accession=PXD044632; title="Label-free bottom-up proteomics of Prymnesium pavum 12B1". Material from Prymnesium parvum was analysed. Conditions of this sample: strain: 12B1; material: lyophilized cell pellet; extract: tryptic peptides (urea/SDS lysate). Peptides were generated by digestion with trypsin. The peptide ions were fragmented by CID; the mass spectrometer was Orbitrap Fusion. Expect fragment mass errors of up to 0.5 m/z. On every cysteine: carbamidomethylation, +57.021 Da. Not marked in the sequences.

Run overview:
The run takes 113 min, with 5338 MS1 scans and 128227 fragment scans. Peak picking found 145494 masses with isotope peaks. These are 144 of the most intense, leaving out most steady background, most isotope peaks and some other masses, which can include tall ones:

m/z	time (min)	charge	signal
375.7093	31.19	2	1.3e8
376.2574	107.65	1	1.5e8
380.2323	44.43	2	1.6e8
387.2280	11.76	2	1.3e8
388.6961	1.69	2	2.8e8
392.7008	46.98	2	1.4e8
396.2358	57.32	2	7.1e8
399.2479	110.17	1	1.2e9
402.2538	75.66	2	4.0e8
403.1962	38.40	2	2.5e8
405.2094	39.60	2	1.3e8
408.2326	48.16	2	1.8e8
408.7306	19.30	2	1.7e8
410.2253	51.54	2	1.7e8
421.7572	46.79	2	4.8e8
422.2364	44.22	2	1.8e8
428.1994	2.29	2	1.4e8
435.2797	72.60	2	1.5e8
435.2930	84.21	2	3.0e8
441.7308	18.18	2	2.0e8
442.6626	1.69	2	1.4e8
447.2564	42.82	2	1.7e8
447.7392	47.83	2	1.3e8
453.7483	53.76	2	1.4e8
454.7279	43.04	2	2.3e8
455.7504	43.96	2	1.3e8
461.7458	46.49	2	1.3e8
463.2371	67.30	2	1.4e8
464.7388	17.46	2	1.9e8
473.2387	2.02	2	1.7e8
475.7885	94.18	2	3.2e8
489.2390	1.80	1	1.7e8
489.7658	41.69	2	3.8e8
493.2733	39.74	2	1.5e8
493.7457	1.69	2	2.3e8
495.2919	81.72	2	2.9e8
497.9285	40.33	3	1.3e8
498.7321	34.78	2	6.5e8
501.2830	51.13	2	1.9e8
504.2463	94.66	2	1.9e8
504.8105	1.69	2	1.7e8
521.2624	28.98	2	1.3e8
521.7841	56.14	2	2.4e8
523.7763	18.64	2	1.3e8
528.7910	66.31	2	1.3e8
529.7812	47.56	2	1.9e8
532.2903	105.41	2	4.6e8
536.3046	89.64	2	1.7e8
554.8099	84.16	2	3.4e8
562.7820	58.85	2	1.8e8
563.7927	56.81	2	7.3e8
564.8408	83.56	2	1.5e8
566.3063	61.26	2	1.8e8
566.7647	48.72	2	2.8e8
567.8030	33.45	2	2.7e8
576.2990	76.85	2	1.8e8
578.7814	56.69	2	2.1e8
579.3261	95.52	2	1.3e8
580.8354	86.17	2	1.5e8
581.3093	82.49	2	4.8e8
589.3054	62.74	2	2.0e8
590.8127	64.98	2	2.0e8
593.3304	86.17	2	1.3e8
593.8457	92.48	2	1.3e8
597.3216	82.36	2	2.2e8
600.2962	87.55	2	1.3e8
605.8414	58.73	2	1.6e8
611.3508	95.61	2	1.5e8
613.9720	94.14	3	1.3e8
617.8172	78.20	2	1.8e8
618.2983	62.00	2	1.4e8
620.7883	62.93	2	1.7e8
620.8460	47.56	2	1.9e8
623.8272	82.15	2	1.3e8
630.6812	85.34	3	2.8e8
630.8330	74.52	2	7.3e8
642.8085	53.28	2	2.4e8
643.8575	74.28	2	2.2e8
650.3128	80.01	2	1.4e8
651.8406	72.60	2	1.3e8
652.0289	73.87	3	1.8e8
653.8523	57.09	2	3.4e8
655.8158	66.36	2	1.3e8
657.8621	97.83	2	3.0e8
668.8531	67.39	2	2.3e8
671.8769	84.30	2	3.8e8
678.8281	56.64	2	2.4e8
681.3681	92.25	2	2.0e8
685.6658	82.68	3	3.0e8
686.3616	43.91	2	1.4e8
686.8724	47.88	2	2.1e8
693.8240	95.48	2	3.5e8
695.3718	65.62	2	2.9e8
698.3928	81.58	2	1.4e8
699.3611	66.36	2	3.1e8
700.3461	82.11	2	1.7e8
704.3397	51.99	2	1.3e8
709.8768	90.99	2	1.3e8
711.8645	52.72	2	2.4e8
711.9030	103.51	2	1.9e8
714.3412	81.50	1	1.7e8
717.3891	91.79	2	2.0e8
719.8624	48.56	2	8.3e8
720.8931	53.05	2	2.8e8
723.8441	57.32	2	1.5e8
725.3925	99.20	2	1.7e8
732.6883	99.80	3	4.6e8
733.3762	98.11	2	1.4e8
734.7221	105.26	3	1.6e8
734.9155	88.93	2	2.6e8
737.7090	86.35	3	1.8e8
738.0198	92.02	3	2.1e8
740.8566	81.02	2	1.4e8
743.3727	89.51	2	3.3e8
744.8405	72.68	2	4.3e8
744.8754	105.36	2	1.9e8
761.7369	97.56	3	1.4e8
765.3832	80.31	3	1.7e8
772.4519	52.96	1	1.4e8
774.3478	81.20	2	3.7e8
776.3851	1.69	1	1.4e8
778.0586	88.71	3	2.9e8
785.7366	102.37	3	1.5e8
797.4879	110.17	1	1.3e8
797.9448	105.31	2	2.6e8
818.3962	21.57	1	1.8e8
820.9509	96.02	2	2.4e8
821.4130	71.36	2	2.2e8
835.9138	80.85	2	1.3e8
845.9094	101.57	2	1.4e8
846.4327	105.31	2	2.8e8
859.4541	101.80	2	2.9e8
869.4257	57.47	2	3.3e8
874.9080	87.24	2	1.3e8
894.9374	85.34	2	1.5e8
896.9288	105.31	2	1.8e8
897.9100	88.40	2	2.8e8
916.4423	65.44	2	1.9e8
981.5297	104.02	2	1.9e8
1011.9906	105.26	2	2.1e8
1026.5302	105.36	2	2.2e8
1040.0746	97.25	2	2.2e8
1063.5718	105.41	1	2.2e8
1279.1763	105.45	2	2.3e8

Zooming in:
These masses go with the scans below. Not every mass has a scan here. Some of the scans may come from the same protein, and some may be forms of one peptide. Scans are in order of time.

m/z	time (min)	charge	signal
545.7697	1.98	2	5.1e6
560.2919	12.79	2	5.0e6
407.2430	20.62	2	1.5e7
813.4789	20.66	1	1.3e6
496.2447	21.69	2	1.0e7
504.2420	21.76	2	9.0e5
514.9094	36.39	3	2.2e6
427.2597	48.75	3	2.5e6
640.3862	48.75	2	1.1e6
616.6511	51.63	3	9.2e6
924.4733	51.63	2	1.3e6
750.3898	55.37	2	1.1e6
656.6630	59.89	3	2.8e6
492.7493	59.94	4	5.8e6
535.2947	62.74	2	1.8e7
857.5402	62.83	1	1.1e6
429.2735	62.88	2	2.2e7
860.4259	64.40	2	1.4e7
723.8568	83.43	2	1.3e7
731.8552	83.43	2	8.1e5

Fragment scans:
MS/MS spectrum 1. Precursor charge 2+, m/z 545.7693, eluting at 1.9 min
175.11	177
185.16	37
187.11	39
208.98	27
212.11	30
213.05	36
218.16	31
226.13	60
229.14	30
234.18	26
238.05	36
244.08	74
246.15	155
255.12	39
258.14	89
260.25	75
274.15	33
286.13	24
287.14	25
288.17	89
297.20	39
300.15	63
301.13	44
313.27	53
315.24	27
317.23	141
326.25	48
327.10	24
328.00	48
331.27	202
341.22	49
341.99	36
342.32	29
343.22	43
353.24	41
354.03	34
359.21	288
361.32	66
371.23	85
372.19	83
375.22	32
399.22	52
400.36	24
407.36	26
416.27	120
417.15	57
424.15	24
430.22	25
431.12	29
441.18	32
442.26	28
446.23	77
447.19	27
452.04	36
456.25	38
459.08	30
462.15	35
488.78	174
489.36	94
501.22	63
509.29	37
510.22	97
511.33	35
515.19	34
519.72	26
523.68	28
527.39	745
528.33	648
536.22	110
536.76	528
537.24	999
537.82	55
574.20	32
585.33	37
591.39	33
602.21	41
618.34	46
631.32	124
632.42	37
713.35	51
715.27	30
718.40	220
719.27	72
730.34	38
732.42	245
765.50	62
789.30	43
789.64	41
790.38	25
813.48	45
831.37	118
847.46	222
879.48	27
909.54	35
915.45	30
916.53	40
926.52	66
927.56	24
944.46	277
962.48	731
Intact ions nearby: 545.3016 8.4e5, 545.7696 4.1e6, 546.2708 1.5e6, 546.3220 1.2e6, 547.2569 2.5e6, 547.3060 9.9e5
Match: KDDNEQTLK (99%)
From: Adenylate kinase active site lid domain-containing protein (AB1Y20_012175, A0AB34IQF8)
Fragment annotation: 226.13 b2-H2O; 244.08 b2; 260.25 y2; 331.27 a3; 341.22 b3-H2O; 343.22 y3-H2O; 359.21 b3; 361.32 y3; 416.27 b7²⁺; 456.25 b4-NH3; 489.36 y4; 537.24 precursor-H2O²⁺; 585.33 b5-NH3; 602.21 b5; 618.34 y5; 713.35 b6-NH3; 730.34 b6; 732.42 y6; 831.37 b7; 847.46 y7; 926.52 b8-H2O; 927.56 b8-H2O iso1; 944.46 b8; 962.48 y8

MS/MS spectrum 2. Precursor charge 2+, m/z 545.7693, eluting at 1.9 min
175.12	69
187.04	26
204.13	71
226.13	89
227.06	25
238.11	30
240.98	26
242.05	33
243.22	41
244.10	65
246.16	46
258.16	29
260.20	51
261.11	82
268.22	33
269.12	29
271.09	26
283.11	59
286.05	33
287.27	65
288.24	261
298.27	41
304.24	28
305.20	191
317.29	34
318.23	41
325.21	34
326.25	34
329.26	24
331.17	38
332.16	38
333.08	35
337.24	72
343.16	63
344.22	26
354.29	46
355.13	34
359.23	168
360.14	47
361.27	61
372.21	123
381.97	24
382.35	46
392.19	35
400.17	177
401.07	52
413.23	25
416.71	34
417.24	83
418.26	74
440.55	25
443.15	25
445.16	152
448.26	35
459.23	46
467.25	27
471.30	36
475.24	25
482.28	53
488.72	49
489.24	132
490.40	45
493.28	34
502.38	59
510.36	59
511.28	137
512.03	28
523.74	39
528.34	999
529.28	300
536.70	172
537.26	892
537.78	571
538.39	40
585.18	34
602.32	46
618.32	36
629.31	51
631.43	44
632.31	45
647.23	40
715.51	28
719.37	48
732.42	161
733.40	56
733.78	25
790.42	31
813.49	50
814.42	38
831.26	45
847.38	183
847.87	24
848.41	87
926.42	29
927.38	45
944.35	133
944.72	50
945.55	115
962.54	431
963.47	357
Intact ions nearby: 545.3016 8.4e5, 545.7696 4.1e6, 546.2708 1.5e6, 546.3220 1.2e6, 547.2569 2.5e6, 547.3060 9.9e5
Same precursor as scan 1 and at about the same time. Shared peaks include that scan's b8, y2, y3, y4, y5, y6, y7 and y8.
Match: KDDNEQTLK (99%)
From: Adenylate kinase active site lid domain-containing protein (AB1Y20_012175, A0AB34IQF8)
Fragment annotation: 226.13 b2-H2O; 244.10 b2; 260.20 y2; 331.17 a3; 359.23 b3; 360.14 b3 iso1; 361.27 y3; 445.16 a4; 471.30 y4-H2O; 489.24 y4; 490.40 y4 iso1; 536.70 precursor-H2O²⁺; 585.18 b5-NH3; 602.32 b5; 618.32 y5; 732.42 y6; 733.40 y6 iso1; 831.26 b7; 847.38 y7; 926.42 b8-H2O; 927.38 b8-NH3; 944.35 b8; 962.54 y8

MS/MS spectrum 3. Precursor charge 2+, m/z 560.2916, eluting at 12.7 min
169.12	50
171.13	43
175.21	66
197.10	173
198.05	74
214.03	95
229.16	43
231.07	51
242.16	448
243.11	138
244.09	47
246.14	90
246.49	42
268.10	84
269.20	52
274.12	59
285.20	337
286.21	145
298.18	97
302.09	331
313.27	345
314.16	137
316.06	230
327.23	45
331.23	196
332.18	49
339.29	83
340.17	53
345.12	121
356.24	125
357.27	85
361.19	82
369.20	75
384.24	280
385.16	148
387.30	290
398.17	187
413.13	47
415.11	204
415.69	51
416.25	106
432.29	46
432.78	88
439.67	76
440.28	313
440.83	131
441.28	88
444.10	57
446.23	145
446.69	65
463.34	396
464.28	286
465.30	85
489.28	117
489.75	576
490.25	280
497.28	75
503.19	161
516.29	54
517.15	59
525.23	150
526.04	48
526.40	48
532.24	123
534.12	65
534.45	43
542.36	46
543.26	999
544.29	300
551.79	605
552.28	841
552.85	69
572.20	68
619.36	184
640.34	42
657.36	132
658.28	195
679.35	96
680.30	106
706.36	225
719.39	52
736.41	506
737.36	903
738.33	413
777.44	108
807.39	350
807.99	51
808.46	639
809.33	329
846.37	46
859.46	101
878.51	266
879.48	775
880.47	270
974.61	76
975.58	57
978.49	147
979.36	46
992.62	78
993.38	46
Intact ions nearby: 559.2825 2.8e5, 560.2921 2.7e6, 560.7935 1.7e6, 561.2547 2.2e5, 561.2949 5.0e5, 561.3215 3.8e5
Match: AAVAAGTDMGKK (99%)
From: Adenylate kinase active site lid domain-containing protein (AB1Y20_012175, A0AB34IQF8)
Fragment annotation: 242.16 b3; 285.20 a4; 313.27 b4; 356.24 a5; 384.24 b5; 463.34 y4; 489.75 y10²⁺; 542.36 b7; 551.79 precursor-H2O²⁺; 657.36 b8; 679.35 y6; 719.39 y7-NH3; 736.41 y7; 807.39 y8; 878.51 y9

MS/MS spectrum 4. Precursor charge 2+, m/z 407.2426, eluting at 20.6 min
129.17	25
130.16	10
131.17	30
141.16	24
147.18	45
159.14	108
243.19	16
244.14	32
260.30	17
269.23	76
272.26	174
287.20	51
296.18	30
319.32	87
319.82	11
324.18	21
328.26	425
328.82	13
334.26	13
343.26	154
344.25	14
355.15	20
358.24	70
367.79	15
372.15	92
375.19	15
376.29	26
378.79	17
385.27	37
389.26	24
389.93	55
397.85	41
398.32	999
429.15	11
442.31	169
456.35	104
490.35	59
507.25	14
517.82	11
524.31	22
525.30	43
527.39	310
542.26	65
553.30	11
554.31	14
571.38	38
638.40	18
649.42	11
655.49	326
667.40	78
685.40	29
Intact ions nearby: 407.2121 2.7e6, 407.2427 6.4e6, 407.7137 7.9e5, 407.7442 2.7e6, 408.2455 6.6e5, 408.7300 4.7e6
Match: GTQAPVIK (99%)
From: Adenylate kinase active site lid domain-containing protein (AB1Y20_012175, A0AB34IQF8)
Fragment annotation: 129.17 y1-H2O; 131.17 a2; 141.16 b2-H2O; 147.18 y1; 159.14 b2; 260.30 y2; 269.23 b3-H2O; 287.20 b3; 328.26 y6²⁺; 358.24 b4; 398.32 precursor-H2O²⁺; 456.35 y4; 527.39 y5; 655.49 y6; 667.40 b7

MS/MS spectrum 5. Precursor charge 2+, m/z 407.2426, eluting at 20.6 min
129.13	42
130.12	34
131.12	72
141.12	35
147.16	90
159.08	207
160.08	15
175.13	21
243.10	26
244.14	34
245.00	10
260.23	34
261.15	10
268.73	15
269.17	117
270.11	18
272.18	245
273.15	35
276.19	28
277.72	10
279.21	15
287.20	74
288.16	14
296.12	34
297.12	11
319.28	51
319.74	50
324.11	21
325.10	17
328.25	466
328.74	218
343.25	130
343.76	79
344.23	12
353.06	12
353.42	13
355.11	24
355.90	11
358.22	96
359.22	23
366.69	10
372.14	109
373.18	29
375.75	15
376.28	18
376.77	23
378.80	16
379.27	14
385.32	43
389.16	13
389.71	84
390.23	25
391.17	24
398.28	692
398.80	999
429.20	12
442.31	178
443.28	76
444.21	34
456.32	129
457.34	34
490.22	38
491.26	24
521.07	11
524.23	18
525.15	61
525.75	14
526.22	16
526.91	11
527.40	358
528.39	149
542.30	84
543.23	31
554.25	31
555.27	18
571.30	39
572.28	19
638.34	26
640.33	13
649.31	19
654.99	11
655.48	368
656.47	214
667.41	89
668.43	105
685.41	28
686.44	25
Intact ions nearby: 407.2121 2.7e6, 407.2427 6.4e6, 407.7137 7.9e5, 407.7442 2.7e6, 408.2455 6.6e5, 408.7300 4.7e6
Same precursor as scan 4 and at about the same time. Shared peaks include scan 4's b4, b7, y1, y2, y4, y5, y6 and y6²⁺.
Match: GTQAPVIK (99%)
From: Adenylate kinase active site lid domain-containing protein (AB1Y20_012175, A0AB34IQF8)
Fragment annotation: 129.13 y1-H2O; 131.12 a2; 141.12 b2-H2O; 147.16 y1; 159.08 b2; 260.23 y2; 269.17 b3-H2O; 287.20 b3; 328.25 y6²⁺; 358.22 b4; 398.28 precursor-H2O²⁺; 456.32 y4; 457.34 y4 iso1; 527.40 y5; 528.39 y5 iso1; 554.25 b6; 655.48 y6; 667.41 b7

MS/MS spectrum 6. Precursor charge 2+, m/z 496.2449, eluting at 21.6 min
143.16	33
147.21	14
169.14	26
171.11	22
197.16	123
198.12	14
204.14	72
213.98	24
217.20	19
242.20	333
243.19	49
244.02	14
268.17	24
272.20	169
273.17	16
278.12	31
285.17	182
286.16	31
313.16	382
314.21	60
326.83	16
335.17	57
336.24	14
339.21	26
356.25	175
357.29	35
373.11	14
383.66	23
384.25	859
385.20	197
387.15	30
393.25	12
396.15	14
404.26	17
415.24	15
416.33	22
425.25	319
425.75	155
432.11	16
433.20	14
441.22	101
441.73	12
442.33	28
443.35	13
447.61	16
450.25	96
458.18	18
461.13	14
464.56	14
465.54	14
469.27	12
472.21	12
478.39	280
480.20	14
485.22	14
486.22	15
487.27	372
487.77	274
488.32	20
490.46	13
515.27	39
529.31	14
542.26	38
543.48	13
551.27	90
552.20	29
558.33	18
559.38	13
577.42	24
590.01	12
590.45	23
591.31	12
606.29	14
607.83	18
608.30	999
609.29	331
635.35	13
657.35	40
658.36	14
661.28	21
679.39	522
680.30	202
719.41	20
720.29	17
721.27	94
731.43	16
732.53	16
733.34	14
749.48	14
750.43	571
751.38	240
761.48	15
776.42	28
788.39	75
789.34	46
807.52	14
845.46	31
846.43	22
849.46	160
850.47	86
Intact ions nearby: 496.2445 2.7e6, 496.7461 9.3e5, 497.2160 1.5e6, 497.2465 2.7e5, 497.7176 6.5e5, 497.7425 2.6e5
Relative to scan 3, this peptide measures about 128.09 Da lighter. Shared peaks include scan 3's b3, b4, b5, b7 and b8. Moved by the same mass: that scan's y4 to 335.17 (y3 here), y6 to 551.27 (y5 here), y7 to 608.30 (y6 here), y8 to 679.39 (y7 here), y9 to 750.43 (y8 here).
Match: AAVAAGTDMGK (99%)
From: Adenylate kinase active site lid domain-containing protein (AB1Y20_012175, A0AB34IQF8)
Fragment annotation: 143.16 b2; 204.14 y2; 242.20 b3; 285.17 a4; 313.16 b4; 335.17 y3; 356.25 a5; 384.25 b5; 385.20 b5 iso1; 425.25 y9²⁺; 441.22 b6; 450.25 y4; 487.27 precursor-H2O²⁺; 542.26 b7; 551.27 y5; 552.20 y5 iso1; 608.30 y6; 609.29 y6 iso1; 657.35 b8; 658.36 b8 iso1; 661.28 y7-H2O; 679.39 y7; 680.30 y7 iso1; 750.43 y8; 751.38 y8 iso1; 788.39 b9; 789.34 b9 iso1; 845.46 b10; 846.43 b10 iso1; 849.46 y9; 850.47 y9 iso1

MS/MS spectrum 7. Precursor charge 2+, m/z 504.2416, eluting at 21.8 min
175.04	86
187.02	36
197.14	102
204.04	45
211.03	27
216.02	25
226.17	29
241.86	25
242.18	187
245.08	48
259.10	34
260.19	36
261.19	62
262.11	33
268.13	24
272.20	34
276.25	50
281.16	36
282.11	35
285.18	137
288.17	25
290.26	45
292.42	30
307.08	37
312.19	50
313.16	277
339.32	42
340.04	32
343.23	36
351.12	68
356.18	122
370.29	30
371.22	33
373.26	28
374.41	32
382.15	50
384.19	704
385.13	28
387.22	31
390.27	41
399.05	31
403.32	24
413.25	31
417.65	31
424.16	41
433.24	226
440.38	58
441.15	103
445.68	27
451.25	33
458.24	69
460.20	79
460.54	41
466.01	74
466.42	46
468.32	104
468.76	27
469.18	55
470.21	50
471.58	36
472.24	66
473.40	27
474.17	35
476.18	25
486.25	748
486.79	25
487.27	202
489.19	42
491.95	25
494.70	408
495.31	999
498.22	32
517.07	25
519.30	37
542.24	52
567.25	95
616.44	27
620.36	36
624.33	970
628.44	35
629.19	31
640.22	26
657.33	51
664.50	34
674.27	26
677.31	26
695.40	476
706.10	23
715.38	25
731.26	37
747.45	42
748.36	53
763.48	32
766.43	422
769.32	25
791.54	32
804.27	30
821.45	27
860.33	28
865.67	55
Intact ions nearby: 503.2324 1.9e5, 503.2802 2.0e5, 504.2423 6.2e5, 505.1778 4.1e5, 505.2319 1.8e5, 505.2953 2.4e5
Compared with scan 6, this peptide measures about 15.99 Da heavier. The peaks in common include scan 6's b3, b4, b5, b6, b7, b8 and y2. Shifted by that mass: that scan's b9 to 804.27, y3 to 351.12, y5 to 567.25, y6 to 624.33, y7 to 695.40.
Match: AAVAAGTDM[Oxidation]GK (99%)
From: Adenylate kinase active site lid domain-containing protein (AB1Y20_012175, A0AB34IQF8)
Fragment annotation: 204.04 y2; 242.18 b3; 285.18 a4; 313.16 b4; 351.12 y3; 356.18 a5; 384.19 b5; 385.13 b5 iso1; 433.24 y9²⁺; 441.15 b6; 495.31 precursor-H2O²⁺; 542.24 b7; 567.25 y5; 624.33 y6; 657.33 b8; 677.31 y7-H2O; 695.40 y7; 748.36 y8-H2O; 766.43 y8; 804.27 b9

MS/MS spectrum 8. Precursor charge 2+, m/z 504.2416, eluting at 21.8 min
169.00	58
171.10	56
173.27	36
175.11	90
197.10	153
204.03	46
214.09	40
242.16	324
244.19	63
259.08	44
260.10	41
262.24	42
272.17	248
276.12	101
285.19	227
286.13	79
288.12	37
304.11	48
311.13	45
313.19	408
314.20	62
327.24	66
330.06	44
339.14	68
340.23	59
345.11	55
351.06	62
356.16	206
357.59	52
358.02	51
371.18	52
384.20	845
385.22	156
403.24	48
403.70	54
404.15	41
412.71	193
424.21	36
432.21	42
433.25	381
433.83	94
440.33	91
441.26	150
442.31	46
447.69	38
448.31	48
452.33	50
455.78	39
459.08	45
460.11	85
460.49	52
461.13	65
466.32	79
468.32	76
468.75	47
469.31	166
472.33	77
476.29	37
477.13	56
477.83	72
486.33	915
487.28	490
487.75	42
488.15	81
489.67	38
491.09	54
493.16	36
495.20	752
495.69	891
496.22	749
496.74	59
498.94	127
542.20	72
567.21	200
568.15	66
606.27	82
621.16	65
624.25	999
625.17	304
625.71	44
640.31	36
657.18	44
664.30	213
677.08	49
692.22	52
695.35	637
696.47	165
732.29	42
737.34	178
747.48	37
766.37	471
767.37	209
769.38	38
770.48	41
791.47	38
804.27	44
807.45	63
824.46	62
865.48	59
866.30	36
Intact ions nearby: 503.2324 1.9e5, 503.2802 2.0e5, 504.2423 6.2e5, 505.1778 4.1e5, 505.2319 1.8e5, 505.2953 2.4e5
Same precursor as scan 7 and at about the same time. Recurring here: that scan's b6, b7, b9, y5, y6, y7, y8 and y9²⁺.
Match: AAVAAGTDM[Oxidation]GK (99%)
From: Adenylate kinase active site lid domain-containing protein (AB1Y20_012175, A0AB34IQF8)
Fragment annotation: 214.09 a3; 242.16 b3; 285.19 a4; 313.19 b4; 384.20 b5; 385.22 b5 iso1; 433.25 y9²⁺; 441.26 b6; 442.31 b6 iso1; 495.69 precursor-H2O²⁺; 542.20 b7; 567.21 y5; 568.15 y5 iso1; 606.27 y6-H2O; 624.25 y6; 625.17 y6 iso1; 695.35 y7; 696.47 y7 iso1; 766.37 y8; 767.37 y8 iso1; 804.27 b9; 865.48 y9; 866.30 y9 iso1

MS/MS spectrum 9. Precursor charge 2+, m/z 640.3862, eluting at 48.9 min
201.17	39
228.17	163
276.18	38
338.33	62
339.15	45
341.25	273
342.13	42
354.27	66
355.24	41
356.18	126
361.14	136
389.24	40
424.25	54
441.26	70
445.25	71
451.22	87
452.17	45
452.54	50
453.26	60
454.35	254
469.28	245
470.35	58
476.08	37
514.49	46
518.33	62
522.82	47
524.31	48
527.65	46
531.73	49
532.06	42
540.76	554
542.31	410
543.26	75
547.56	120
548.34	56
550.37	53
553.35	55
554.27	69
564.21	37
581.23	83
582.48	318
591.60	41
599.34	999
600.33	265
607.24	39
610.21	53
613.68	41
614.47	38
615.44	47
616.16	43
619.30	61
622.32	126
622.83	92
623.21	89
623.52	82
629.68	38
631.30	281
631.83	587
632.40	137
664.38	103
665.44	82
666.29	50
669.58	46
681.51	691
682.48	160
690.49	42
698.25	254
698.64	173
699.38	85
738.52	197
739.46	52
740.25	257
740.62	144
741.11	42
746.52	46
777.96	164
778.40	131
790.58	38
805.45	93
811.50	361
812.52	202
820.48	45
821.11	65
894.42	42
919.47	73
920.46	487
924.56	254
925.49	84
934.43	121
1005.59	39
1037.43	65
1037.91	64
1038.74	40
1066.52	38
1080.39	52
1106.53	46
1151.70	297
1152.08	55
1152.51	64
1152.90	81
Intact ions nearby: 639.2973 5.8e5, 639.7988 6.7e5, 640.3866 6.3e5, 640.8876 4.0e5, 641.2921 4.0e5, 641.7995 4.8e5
Match: KNIILVGPPGSGK (99%)
From: Adenylate kinase active site lid domain-containing protein (AB1Y20_012175, A0AB34IQF8)
Fragment annotation: 338.33 b3-H2O; 356.18 b3; 441.26 a4; 445.25 y5; 469.28 b4; 470.35 b4 iso1; 524.31 y6-H2O; 542.31 y6; 543.26 y6 iso1; 582.48 b5; 599.34 y7; 600.33 y7 iso1; 631.83 precursor-H2O²⁺; 664.38 b6-NH3; 681.51 b6; 682.48 b6 iso1; 738.52 b7; 739.46 b7 iso1; 811.50 y9; 812.52 y9 iso1; 924.56 y10; 925.49 y10 iso1; 1151.70 y12

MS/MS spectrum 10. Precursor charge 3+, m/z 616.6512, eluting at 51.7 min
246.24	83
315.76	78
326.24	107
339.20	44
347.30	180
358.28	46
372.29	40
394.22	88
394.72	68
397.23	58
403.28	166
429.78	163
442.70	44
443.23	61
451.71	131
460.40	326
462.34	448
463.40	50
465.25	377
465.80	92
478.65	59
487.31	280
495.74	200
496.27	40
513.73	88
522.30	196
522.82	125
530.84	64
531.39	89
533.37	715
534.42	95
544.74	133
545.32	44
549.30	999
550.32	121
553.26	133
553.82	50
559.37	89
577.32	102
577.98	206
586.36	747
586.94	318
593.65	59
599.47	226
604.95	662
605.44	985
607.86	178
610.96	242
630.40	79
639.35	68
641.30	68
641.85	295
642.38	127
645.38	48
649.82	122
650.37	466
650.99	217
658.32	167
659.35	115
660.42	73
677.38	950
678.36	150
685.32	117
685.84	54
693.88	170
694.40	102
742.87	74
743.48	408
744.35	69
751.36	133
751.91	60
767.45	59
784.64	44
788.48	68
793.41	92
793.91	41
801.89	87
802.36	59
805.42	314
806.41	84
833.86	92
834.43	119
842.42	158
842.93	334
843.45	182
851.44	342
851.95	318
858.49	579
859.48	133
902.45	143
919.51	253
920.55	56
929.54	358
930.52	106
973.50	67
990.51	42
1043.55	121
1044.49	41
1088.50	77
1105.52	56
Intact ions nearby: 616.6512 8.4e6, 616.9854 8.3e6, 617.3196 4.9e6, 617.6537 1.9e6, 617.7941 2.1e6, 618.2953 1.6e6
Match: KGLYAPIDANQQSDTVK (99%)
From: Adenylate kinase active site lid domain-containing protein (AB1Y20_012175, A0AB34IQF8)
Fragment annotation: 246.24 y2; 315.76 b6²⁺; 339.20 y6²⁺; 347.30 y3; 372.29 b7²⁺; 403.28 y7²⁺; 429.78 b8²⁺; 460.40 y8²⁺; 462.34 b4 or y4; 465.25 b9²⁺; 495.74 y9²⁺; 522.30 b10²⁺; 533.37 b5; 534.42 b5 iso1; 549.30 y5; 550.32 y5 iso1; 553.26 y10²⁺; 577.32 b11-H2O²⁺; 586.36 b11²⁺; 610.96 precursor-H2O³⁺; 630.40 b6; 650.37 b12²⁺; 658.32 y12²⁺; 677.38 y6; 678.36 y6 iso1; 693.88 y13²⁺ or b13²⁺; 743.48 b7; 744.35 b7 iso1; 751.36 b14²⁺; 788.48 y7-NH3; 801.89 b15²⁺; 805.42 y7; 806.41 y7 iso1; 842.42 b16-H2O²⁺; 851.44 b16²⁺; 858.49 b8; 859.48 b8 iso1; 902.45 y8-NH3; 919.51 y8; 920.55 y8 iso1; 929.54 b9; 930.52 b9 iso1; 973.50 y9-NH3; 990.51 y9; 1043.55 b10; 1044.49 b10 iso1; 1088.50 y10-NH3; 1105.52 y10

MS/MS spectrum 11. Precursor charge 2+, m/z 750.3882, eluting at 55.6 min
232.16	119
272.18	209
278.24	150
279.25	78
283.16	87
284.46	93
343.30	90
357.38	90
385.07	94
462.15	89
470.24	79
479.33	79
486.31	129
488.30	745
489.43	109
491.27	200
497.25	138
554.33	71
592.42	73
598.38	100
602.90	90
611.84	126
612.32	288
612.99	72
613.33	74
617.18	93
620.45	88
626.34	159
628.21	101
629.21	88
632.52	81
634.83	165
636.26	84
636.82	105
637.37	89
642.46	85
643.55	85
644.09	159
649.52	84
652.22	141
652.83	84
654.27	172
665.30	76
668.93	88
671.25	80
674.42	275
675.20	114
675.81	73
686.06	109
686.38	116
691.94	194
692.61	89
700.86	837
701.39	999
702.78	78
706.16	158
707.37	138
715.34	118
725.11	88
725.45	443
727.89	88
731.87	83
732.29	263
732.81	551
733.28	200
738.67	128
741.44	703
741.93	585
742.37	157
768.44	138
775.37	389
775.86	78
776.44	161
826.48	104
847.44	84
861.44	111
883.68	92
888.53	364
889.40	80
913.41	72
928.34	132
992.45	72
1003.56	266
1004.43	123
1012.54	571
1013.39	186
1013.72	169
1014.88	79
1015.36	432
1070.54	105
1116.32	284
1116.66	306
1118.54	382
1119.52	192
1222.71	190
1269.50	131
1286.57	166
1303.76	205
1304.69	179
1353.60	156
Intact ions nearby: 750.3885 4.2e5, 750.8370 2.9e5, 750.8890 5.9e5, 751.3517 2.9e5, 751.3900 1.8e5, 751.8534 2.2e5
Match: VPGKDDITGEPLMK (99%)
From: Adenylate kinase active site lid domain-containing protein (AB1Y20_012175, A0AB34IQF8)
Fragment annotation: 278.24 y2; 470.24 y4-H2O; 479.33 b5-H2O; 488.30 y4; 489.43 y4 iso1; 497.25 b5; 612.32 b6; 674.42 y6; 700.86 y13²⁺; 725.45 b7; 741.44 precursor-H2O²⁺; 775.37 y7; 826.48 b8; 888.53 y8; 889.40 y8 iso1; 1003.56 y9; 1004.43 y9 iso1; 1012.54 b10; 1013.39 b10 iso1; 1118.54 y10; 1119.52 y10 iso1; 1222.71 b12; 1303.76 y12; 1304.69 y12 iso1

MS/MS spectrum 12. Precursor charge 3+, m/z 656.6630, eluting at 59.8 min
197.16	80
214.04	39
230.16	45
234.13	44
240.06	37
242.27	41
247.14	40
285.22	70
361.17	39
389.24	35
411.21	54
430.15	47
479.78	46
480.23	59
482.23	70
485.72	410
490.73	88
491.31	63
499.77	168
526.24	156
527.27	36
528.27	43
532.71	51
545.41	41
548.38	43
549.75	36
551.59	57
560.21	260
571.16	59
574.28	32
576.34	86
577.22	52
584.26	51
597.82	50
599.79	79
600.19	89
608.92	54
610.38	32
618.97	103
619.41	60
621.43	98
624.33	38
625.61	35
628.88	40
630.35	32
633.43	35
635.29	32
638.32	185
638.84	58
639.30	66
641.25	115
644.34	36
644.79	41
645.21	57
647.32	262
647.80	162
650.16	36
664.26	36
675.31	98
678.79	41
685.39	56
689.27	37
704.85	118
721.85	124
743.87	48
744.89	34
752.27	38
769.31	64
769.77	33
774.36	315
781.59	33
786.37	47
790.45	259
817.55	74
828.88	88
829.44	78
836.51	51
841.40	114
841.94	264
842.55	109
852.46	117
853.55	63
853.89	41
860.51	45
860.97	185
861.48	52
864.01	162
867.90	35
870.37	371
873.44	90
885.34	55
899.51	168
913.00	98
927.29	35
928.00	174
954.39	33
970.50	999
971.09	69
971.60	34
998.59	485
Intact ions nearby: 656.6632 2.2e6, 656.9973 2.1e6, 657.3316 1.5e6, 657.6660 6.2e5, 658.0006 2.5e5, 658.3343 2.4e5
Match: LGAFHDQTKPVVDYYSK (99%)
From: Adenylate kinase active site lid domain-containing protein (AB1Y20_012175, A0AB34IQF8)
Fragment annotation: 234.13 y2; 389.24 b4; 485.72 y8²⁺; 490.73 b9-H2O²⁺; 499.77 b9²⁺; 526.24 b5; 527.27 b5 iso1; 549.75 y9²⁺; 560.21 y4; 576.34 y14³⁺; 597.82 b11²⁺; 600.19 y10²⁺ or y15³⁺; 618.97 y16³⁺; 638.32 b12-H2O²⁺; 641.25 b6; 647.32 b12²⁺; 675.31 y5; 704.85 b13²⁺; 721.85 y12²⁺; 752.27 b7-NH3; 769.31 b7; 774.36 y6; 790.45 y13²⁺; 864.01 y14²⁺; 870.37 b8; 873.44 y7; 899.51 y15²⁺; 928.00 y16²⁺; 970.50 y8; 998.59 b9

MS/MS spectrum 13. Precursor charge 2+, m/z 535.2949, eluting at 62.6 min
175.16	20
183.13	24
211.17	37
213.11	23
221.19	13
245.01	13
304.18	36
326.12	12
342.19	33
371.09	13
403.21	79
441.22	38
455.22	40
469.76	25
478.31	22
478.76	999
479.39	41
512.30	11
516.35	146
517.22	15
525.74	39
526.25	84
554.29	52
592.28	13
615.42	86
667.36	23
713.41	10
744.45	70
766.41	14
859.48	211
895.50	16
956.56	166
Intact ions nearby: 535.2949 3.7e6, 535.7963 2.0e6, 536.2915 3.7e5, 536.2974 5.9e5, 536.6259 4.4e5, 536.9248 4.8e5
Match: IPDEVLVER (99%)
From: Adenylate kinase active site lid domain-containing protein (AB1Y20_012175, A0AB34IQF8)
Fragment annotation: 175.16 y1; 183.13 a2; 211.17 b2; 304.18 y2; 403.21 y3; 455.22 b4; 469.76 y8-H2O²⁺; 478.76 y8²⁺; 516.35 y4; 517.22 y4 iso1; 526.25 precursor-H2O²⁺; 554.29 b5; 615.42 y5; 667.36 b6; 744.45 y6; 766.41 b7; 859.48 y7; 895.50 b8; 956.56 y8

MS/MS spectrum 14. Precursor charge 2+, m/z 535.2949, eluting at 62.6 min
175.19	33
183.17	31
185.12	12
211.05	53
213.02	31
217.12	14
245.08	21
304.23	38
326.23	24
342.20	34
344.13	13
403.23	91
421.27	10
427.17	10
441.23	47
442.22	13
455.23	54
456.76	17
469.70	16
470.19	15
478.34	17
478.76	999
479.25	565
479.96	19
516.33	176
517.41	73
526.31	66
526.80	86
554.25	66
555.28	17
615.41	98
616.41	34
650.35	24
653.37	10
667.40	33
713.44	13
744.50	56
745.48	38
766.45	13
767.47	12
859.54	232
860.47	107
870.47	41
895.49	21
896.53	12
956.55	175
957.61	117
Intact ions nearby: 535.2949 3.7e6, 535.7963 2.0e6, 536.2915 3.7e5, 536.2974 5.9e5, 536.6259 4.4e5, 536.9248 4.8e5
Same precursor as scan 13 and at about the same time. Recurring here: scan 13's y2, y3, y4, y5, y6, y7, y8 and y8²⁺.
Match: IPDEVLVER (99%)
From: Adenylate kinase active site lid domain-containing protein (AB1Y20_012175, A0AB34IQF8)
Fragment annotation: 175.19 y1; 183.17 a2; 211.05 b2; 304.23 y2; 326.23 b3; 403.23 y3; 455.23 b4; 478.76 y8²⁺; 516.33 y4; 517.41 y4 iso1; 554.25 b5; 555.28 b5 iso1; 615.41 y5; 616.41 y5 iso1; 650.35 b6-NH3; 667.40 b6; 744.50 y6; 766.45 b7; 859.54 y7; 860.47 y7 iso1; 895.49 b8; 896.53 b8 iso1; 956.55 y8; 957.61 y8 iso1

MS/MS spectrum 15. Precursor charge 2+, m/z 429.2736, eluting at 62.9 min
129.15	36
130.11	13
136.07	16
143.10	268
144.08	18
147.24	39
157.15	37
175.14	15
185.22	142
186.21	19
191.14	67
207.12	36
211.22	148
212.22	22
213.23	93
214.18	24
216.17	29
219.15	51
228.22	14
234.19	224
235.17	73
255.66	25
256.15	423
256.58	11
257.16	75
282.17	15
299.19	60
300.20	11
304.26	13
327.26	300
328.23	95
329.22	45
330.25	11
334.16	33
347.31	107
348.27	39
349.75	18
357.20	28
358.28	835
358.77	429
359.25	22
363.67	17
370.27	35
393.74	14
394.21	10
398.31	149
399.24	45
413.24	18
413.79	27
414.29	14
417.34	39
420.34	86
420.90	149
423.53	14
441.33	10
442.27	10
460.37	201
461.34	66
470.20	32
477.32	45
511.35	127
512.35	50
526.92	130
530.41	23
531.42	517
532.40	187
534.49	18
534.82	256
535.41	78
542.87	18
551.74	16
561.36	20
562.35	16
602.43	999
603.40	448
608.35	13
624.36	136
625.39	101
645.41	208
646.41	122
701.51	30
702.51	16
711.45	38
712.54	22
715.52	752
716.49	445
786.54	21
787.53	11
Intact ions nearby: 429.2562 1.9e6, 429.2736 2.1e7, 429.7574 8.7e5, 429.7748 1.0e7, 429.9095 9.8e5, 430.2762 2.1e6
Match: AAIAAILSK (99%)
From: Adenylate kinase active site lid domain-containing protein (AB1Y20_012175, A0AB34IQF8)
Fragment annotation: 129.15 y1-H2O; 143.10 b2; 147.24 y1; 216.17 y2-H2O; 234.19 y2; 256.15 b3; 327.26 b4; 347.31 y3; 358.28 y7²⁺; 370.27 a5; 398.31 b5; 399.24 b5 iso1; 420.34 precursor-H2O²⁺; 460.37 y4; 461.34 y4 iso1; 511.35 b6; 512.35 b6 iso1; 531.42 y5; 532.40 y5 iso1; 602.43 y6; 603.40 y6 iso1; 624.36 b7; 711.45 b8; 712.54 b8 iso1; 715.52 y7; 716.49 y7 iso1; 786.54 y8; 787.53 y8 iso1

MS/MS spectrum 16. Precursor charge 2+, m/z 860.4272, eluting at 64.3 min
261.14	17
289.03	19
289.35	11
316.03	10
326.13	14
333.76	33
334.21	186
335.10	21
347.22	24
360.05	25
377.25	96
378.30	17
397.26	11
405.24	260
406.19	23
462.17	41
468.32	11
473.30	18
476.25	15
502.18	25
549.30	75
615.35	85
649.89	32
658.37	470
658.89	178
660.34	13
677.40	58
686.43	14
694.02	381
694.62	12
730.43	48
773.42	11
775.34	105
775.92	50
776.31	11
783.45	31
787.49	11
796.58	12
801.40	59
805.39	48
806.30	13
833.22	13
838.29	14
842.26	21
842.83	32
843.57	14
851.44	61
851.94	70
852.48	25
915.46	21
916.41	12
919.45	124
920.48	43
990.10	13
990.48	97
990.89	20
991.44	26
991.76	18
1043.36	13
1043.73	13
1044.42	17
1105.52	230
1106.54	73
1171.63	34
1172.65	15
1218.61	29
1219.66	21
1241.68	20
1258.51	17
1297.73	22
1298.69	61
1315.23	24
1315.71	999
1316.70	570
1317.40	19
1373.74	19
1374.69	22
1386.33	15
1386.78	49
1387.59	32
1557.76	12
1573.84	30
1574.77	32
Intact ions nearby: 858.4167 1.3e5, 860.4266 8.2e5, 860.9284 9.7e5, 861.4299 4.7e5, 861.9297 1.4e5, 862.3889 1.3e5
Relative to scan 10, this peptide measures about 128.09 Da lighter. Recurring here: scan 10's y3, y5, y6, y7, y8, y9, y10 and y12²⁺. Shifted by that mass: scan 10's b5 to 405.24 (b4 here), b6 to 502.18 (b5 here), b7 to 615.35 (b6 here), b8 to 730.43 (b7 here), b9 to 801.40 (b8 here).
Match: GLYAPIDANQQSDTVK (99%)
From: Adenylate kinase active site lid domain-containing protein (AB1Y20_012175, A0AB34IQF8)
Fragment annotation: 334.21 b3; 347.22 y3; 377.25 a4; 405.24 b4; 406.19 b4 iso1; 462.17 y4; 502.18 b5; 549.30 y5; 615.35 b6; 658.37 y12²⁺; 677.40 y6; 694.02 y13²⁺; 730.43 b7; 775.34 y14²⁺; 783.45 b8-H2O; 801.40 b8; 805.39 y7; 806.30 y7 iso1; 851.44 precursor-H2O²⁺; 915.46 b9; 916.41 b9 iso1; 919.45 y8; 920.48 y8 iso1; 990.48 y9; 1105.52 y10; 1106.54 y10 iso1; 1171.63 b11; 1172.65 b11 iso1; 1218.61 y11; 1219.66 y11 iso1; 1297.73 y12-H2O; 1298.69 y12-NH3; 1315.71 y12; 1316.70 y12 iso1; 1386.78 y13; 1387.59 y13 iso1; 1573.84 b15; 1574.77 b15 iso1

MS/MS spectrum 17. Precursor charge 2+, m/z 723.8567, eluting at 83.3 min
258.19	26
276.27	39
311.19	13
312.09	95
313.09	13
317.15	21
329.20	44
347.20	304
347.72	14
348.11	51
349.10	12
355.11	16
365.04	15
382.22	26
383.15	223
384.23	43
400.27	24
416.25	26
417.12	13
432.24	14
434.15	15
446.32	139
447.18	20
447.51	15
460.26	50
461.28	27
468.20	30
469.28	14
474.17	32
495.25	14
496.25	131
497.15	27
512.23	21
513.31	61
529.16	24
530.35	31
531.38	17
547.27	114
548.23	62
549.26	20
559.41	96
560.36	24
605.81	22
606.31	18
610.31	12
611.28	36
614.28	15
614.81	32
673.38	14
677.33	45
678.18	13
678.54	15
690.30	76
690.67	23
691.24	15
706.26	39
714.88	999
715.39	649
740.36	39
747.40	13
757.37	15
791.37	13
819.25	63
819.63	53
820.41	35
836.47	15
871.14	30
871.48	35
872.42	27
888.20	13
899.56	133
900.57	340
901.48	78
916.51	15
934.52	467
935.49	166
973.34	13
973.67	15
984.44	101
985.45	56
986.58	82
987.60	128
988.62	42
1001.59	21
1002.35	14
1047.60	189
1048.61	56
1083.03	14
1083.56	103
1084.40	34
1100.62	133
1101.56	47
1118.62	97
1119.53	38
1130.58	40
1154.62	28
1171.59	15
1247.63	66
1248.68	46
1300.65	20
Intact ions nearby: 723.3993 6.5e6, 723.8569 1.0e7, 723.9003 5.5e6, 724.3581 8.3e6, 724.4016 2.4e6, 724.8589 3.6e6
Match: QAEALDEMLVAEK (99%)
From: Adenylate kinase active site lid domain-containing protein (AB1Y20_012175, A0AB34IQF8)
Fragment annotation: 258.19 y2-H2O; 276.27 y2; 312.09 b3-NH3; 347.20 y3; 382.22 b4-H2O; 383.15 b4-NH3; 384.23 b4-NH3 iso1; 400.27 b4; 446.32 y4; 447.18 y4 iso1; 496.25 b5-NH3; 497.15 b5-NH3 iso1; 513.31 b5; 559.41 y5; 560.36 y5 iso1; 611.28 b6-NH3; 714.88 precursor-H2O²⁺; 740.36 b7-NH3; 871.48 b8-NH3; 934.52 y8; 935.49 y8 iso1; 984.44 b9-NH3; 985.45 b9-NH3 iso1; 1001.59 b9; 1047.60 y9; 1048.61 y9 iso1; 1083.56 b10-NH3; 1084.40 b10-NH3 iso1; 1100.62 b10; 1118.62 y10; 1119.53 y10 iso1; 1154.62 b11-NH3; 1247.63 y11; 1248.68 y11 iso1

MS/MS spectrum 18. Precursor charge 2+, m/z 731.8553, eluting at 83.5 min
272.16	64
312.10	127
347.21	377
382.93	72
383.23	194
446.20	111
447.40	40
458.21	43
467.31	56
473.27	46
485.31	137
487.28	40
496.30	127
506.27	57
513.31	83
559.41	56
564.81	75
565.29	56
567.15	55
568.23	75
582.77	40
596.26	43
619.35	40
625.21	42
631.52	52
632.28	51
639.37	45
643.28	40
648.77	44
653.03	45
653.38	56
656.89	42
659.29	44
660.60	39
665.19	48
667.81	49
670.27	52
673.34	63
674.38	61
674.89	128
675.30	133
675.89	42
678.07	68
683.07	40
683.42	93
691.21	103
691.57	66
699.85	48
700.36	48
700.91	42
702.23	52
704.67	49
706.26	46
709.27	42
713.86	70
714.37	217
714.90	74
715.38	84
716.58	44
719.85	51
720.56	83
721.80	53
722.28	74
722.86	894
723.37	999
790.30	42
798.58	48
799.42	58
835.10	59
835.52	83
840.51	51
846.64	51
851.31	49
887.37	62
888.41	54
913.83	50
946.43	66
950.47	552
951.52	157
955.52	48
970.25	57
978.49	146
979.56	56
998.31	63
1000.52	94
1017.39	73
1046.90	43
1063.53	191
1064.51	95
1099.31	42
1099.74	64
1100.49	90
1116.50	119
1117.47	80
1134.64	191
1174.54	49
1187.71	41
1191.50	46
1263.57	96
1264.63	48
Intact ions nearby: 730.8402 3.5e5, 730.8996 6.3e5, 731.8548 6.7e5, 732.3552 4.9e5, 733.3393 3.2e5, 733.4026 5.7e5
Relative to scan 17, this peptide measures about 16.00 Da heavier. Shared peaks include that scan's b5, y3, y4 and y5. Shifted by that mass: that scan's b9 to 1017.39, b10 to 1116.50, y8 to 950.47, y9 to 1063.53, y10 to 1134.64.
Match: QAEALDEM[Oxidation]LVAEK (99%)
From: Adenylate kinase active site lid domain-containing protein (AB1Y20_012175, A0AB34IQF8)
Fragment annotation: 312.10 b3-NH3; 347.21 y3; 383.23 b4-NH3; 446.20 y4; 485.31 a5; 496.30 b5-NH3; 513.31 b5; 559.41 y5; 722.86 precursor-H2O²⁺; 835.52 y7; 887.37 b8-NH3; 950.47 y8; 951.52 y8 iso1; 1000.52 b9-NH3; 1017.39 b9; 1063.53 y9; 1064.51 y9 iso1; 1116.50 b10; 1117.47 b10 iso1; 1134.64 y10; 1187.71 b11; 1263.57 y11; 1264.63 y11 iso1

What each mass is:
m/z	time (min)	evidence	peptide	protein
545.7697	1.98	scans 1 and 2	KDDNEQTLK	Adenylate kinase active site lid domain-containing protein (A0AB34IQF8)
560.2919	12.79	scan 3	AAVAAGTDMGKK	Adenylate kinase active site lid domain-containing protein (A0AB34IQF8)
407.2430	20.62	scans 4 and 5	GTQAPVIK	Adenylate kinase active site lid domain-containing protein (A0AB34IQF8)
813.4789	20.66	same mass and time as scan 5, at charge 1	GTQAPVIK	Adenylate kinase active site lid domain-containing protein (A0AB34IQF8)
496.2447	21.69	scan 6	AAVAAGTDMGK	Adenylate kinase active site lid domain-containing protein (A0AB34IQF8)
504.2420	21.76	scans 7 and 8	AAVAAGTDM[Oxidation]GK	Adenylate kinase active site lid domain-containing protein (A0AB34IQF8)
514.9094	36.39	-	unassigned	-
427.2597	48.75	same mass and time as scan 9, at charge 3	KNIILVGPPGSGK	Adenylate kinase active site lid domain-containing protein (A0AB34IQF8)
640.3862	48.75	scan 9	KNIILVGPPGSGK	Adenylate kinase active site lid domain-containing protein (A0AB34IQF8)
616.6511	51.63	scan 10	KGLYAPIDANQQSDTVK	Adenylate kinase active site lid domain-containing protein (A0AB34IQF8)
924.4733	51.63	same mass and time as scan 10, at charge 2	KGLYAPIDANQQSDTVK	Adenylate kinase active site lid domain-containing protein (A0AB34IQF8)
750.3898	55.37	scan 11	VPGKDDITGEPLMK	Adenylate kinase active site lid domain-containing protein (A0AB34IQF8)
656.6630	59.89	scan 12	LGAFHDQTKPVVDYYSK	Adenylate kinase active site lid domain-containing protein (A0AB34IQF8)
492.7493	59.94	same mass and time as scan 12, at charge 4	LGAFHDQTKPVVDYYSK	Adenylate kinase active site lid domain-containing protein (A0AB34IQF8)
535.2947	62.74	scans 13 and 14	IPDEVLVER	Adenylate kinase active site lid domain-containing protein (A0AB34IQF8)
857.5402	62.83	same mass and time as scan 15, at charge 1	AAIAAILSK	Adenylate kinase active site lid domain-containing protein (A0AB34IQF8)
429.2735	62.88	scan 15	AAIAAILSK	Adenylate kinase active site lid domain-containing protein (A0AB34IQF8)
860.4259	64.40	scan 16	GLYAPIDANQQSDTVK	Adenylate kinase active site lid domain-containing protein (A0AB34IQF8)
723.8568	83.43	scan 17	QAEALDEMLVAEK	Adenylate kinase active site lid domain-containing protein (A0AB34IQF8)
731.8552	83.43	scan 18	QAEALDEM[Oxidation]LVAEK	Adenylate kinase active site lid domain-containing protein (A0AB34IQF8)

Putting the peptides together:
- Scans 1, 2, 3, 4, 5, 6, 7, 8, 9, 10, 11, 12, 13, 14, 15, 16, 17 and 18: 12 peptides of Adenylate kinase active site lid domain-containing protein (AB1Y20_012175, A0AB34IQF8). These scans cover residues 15-35, 51-62, 106-118, 130-138, 161-174, 176-184 and 187-229 of its 229 residues.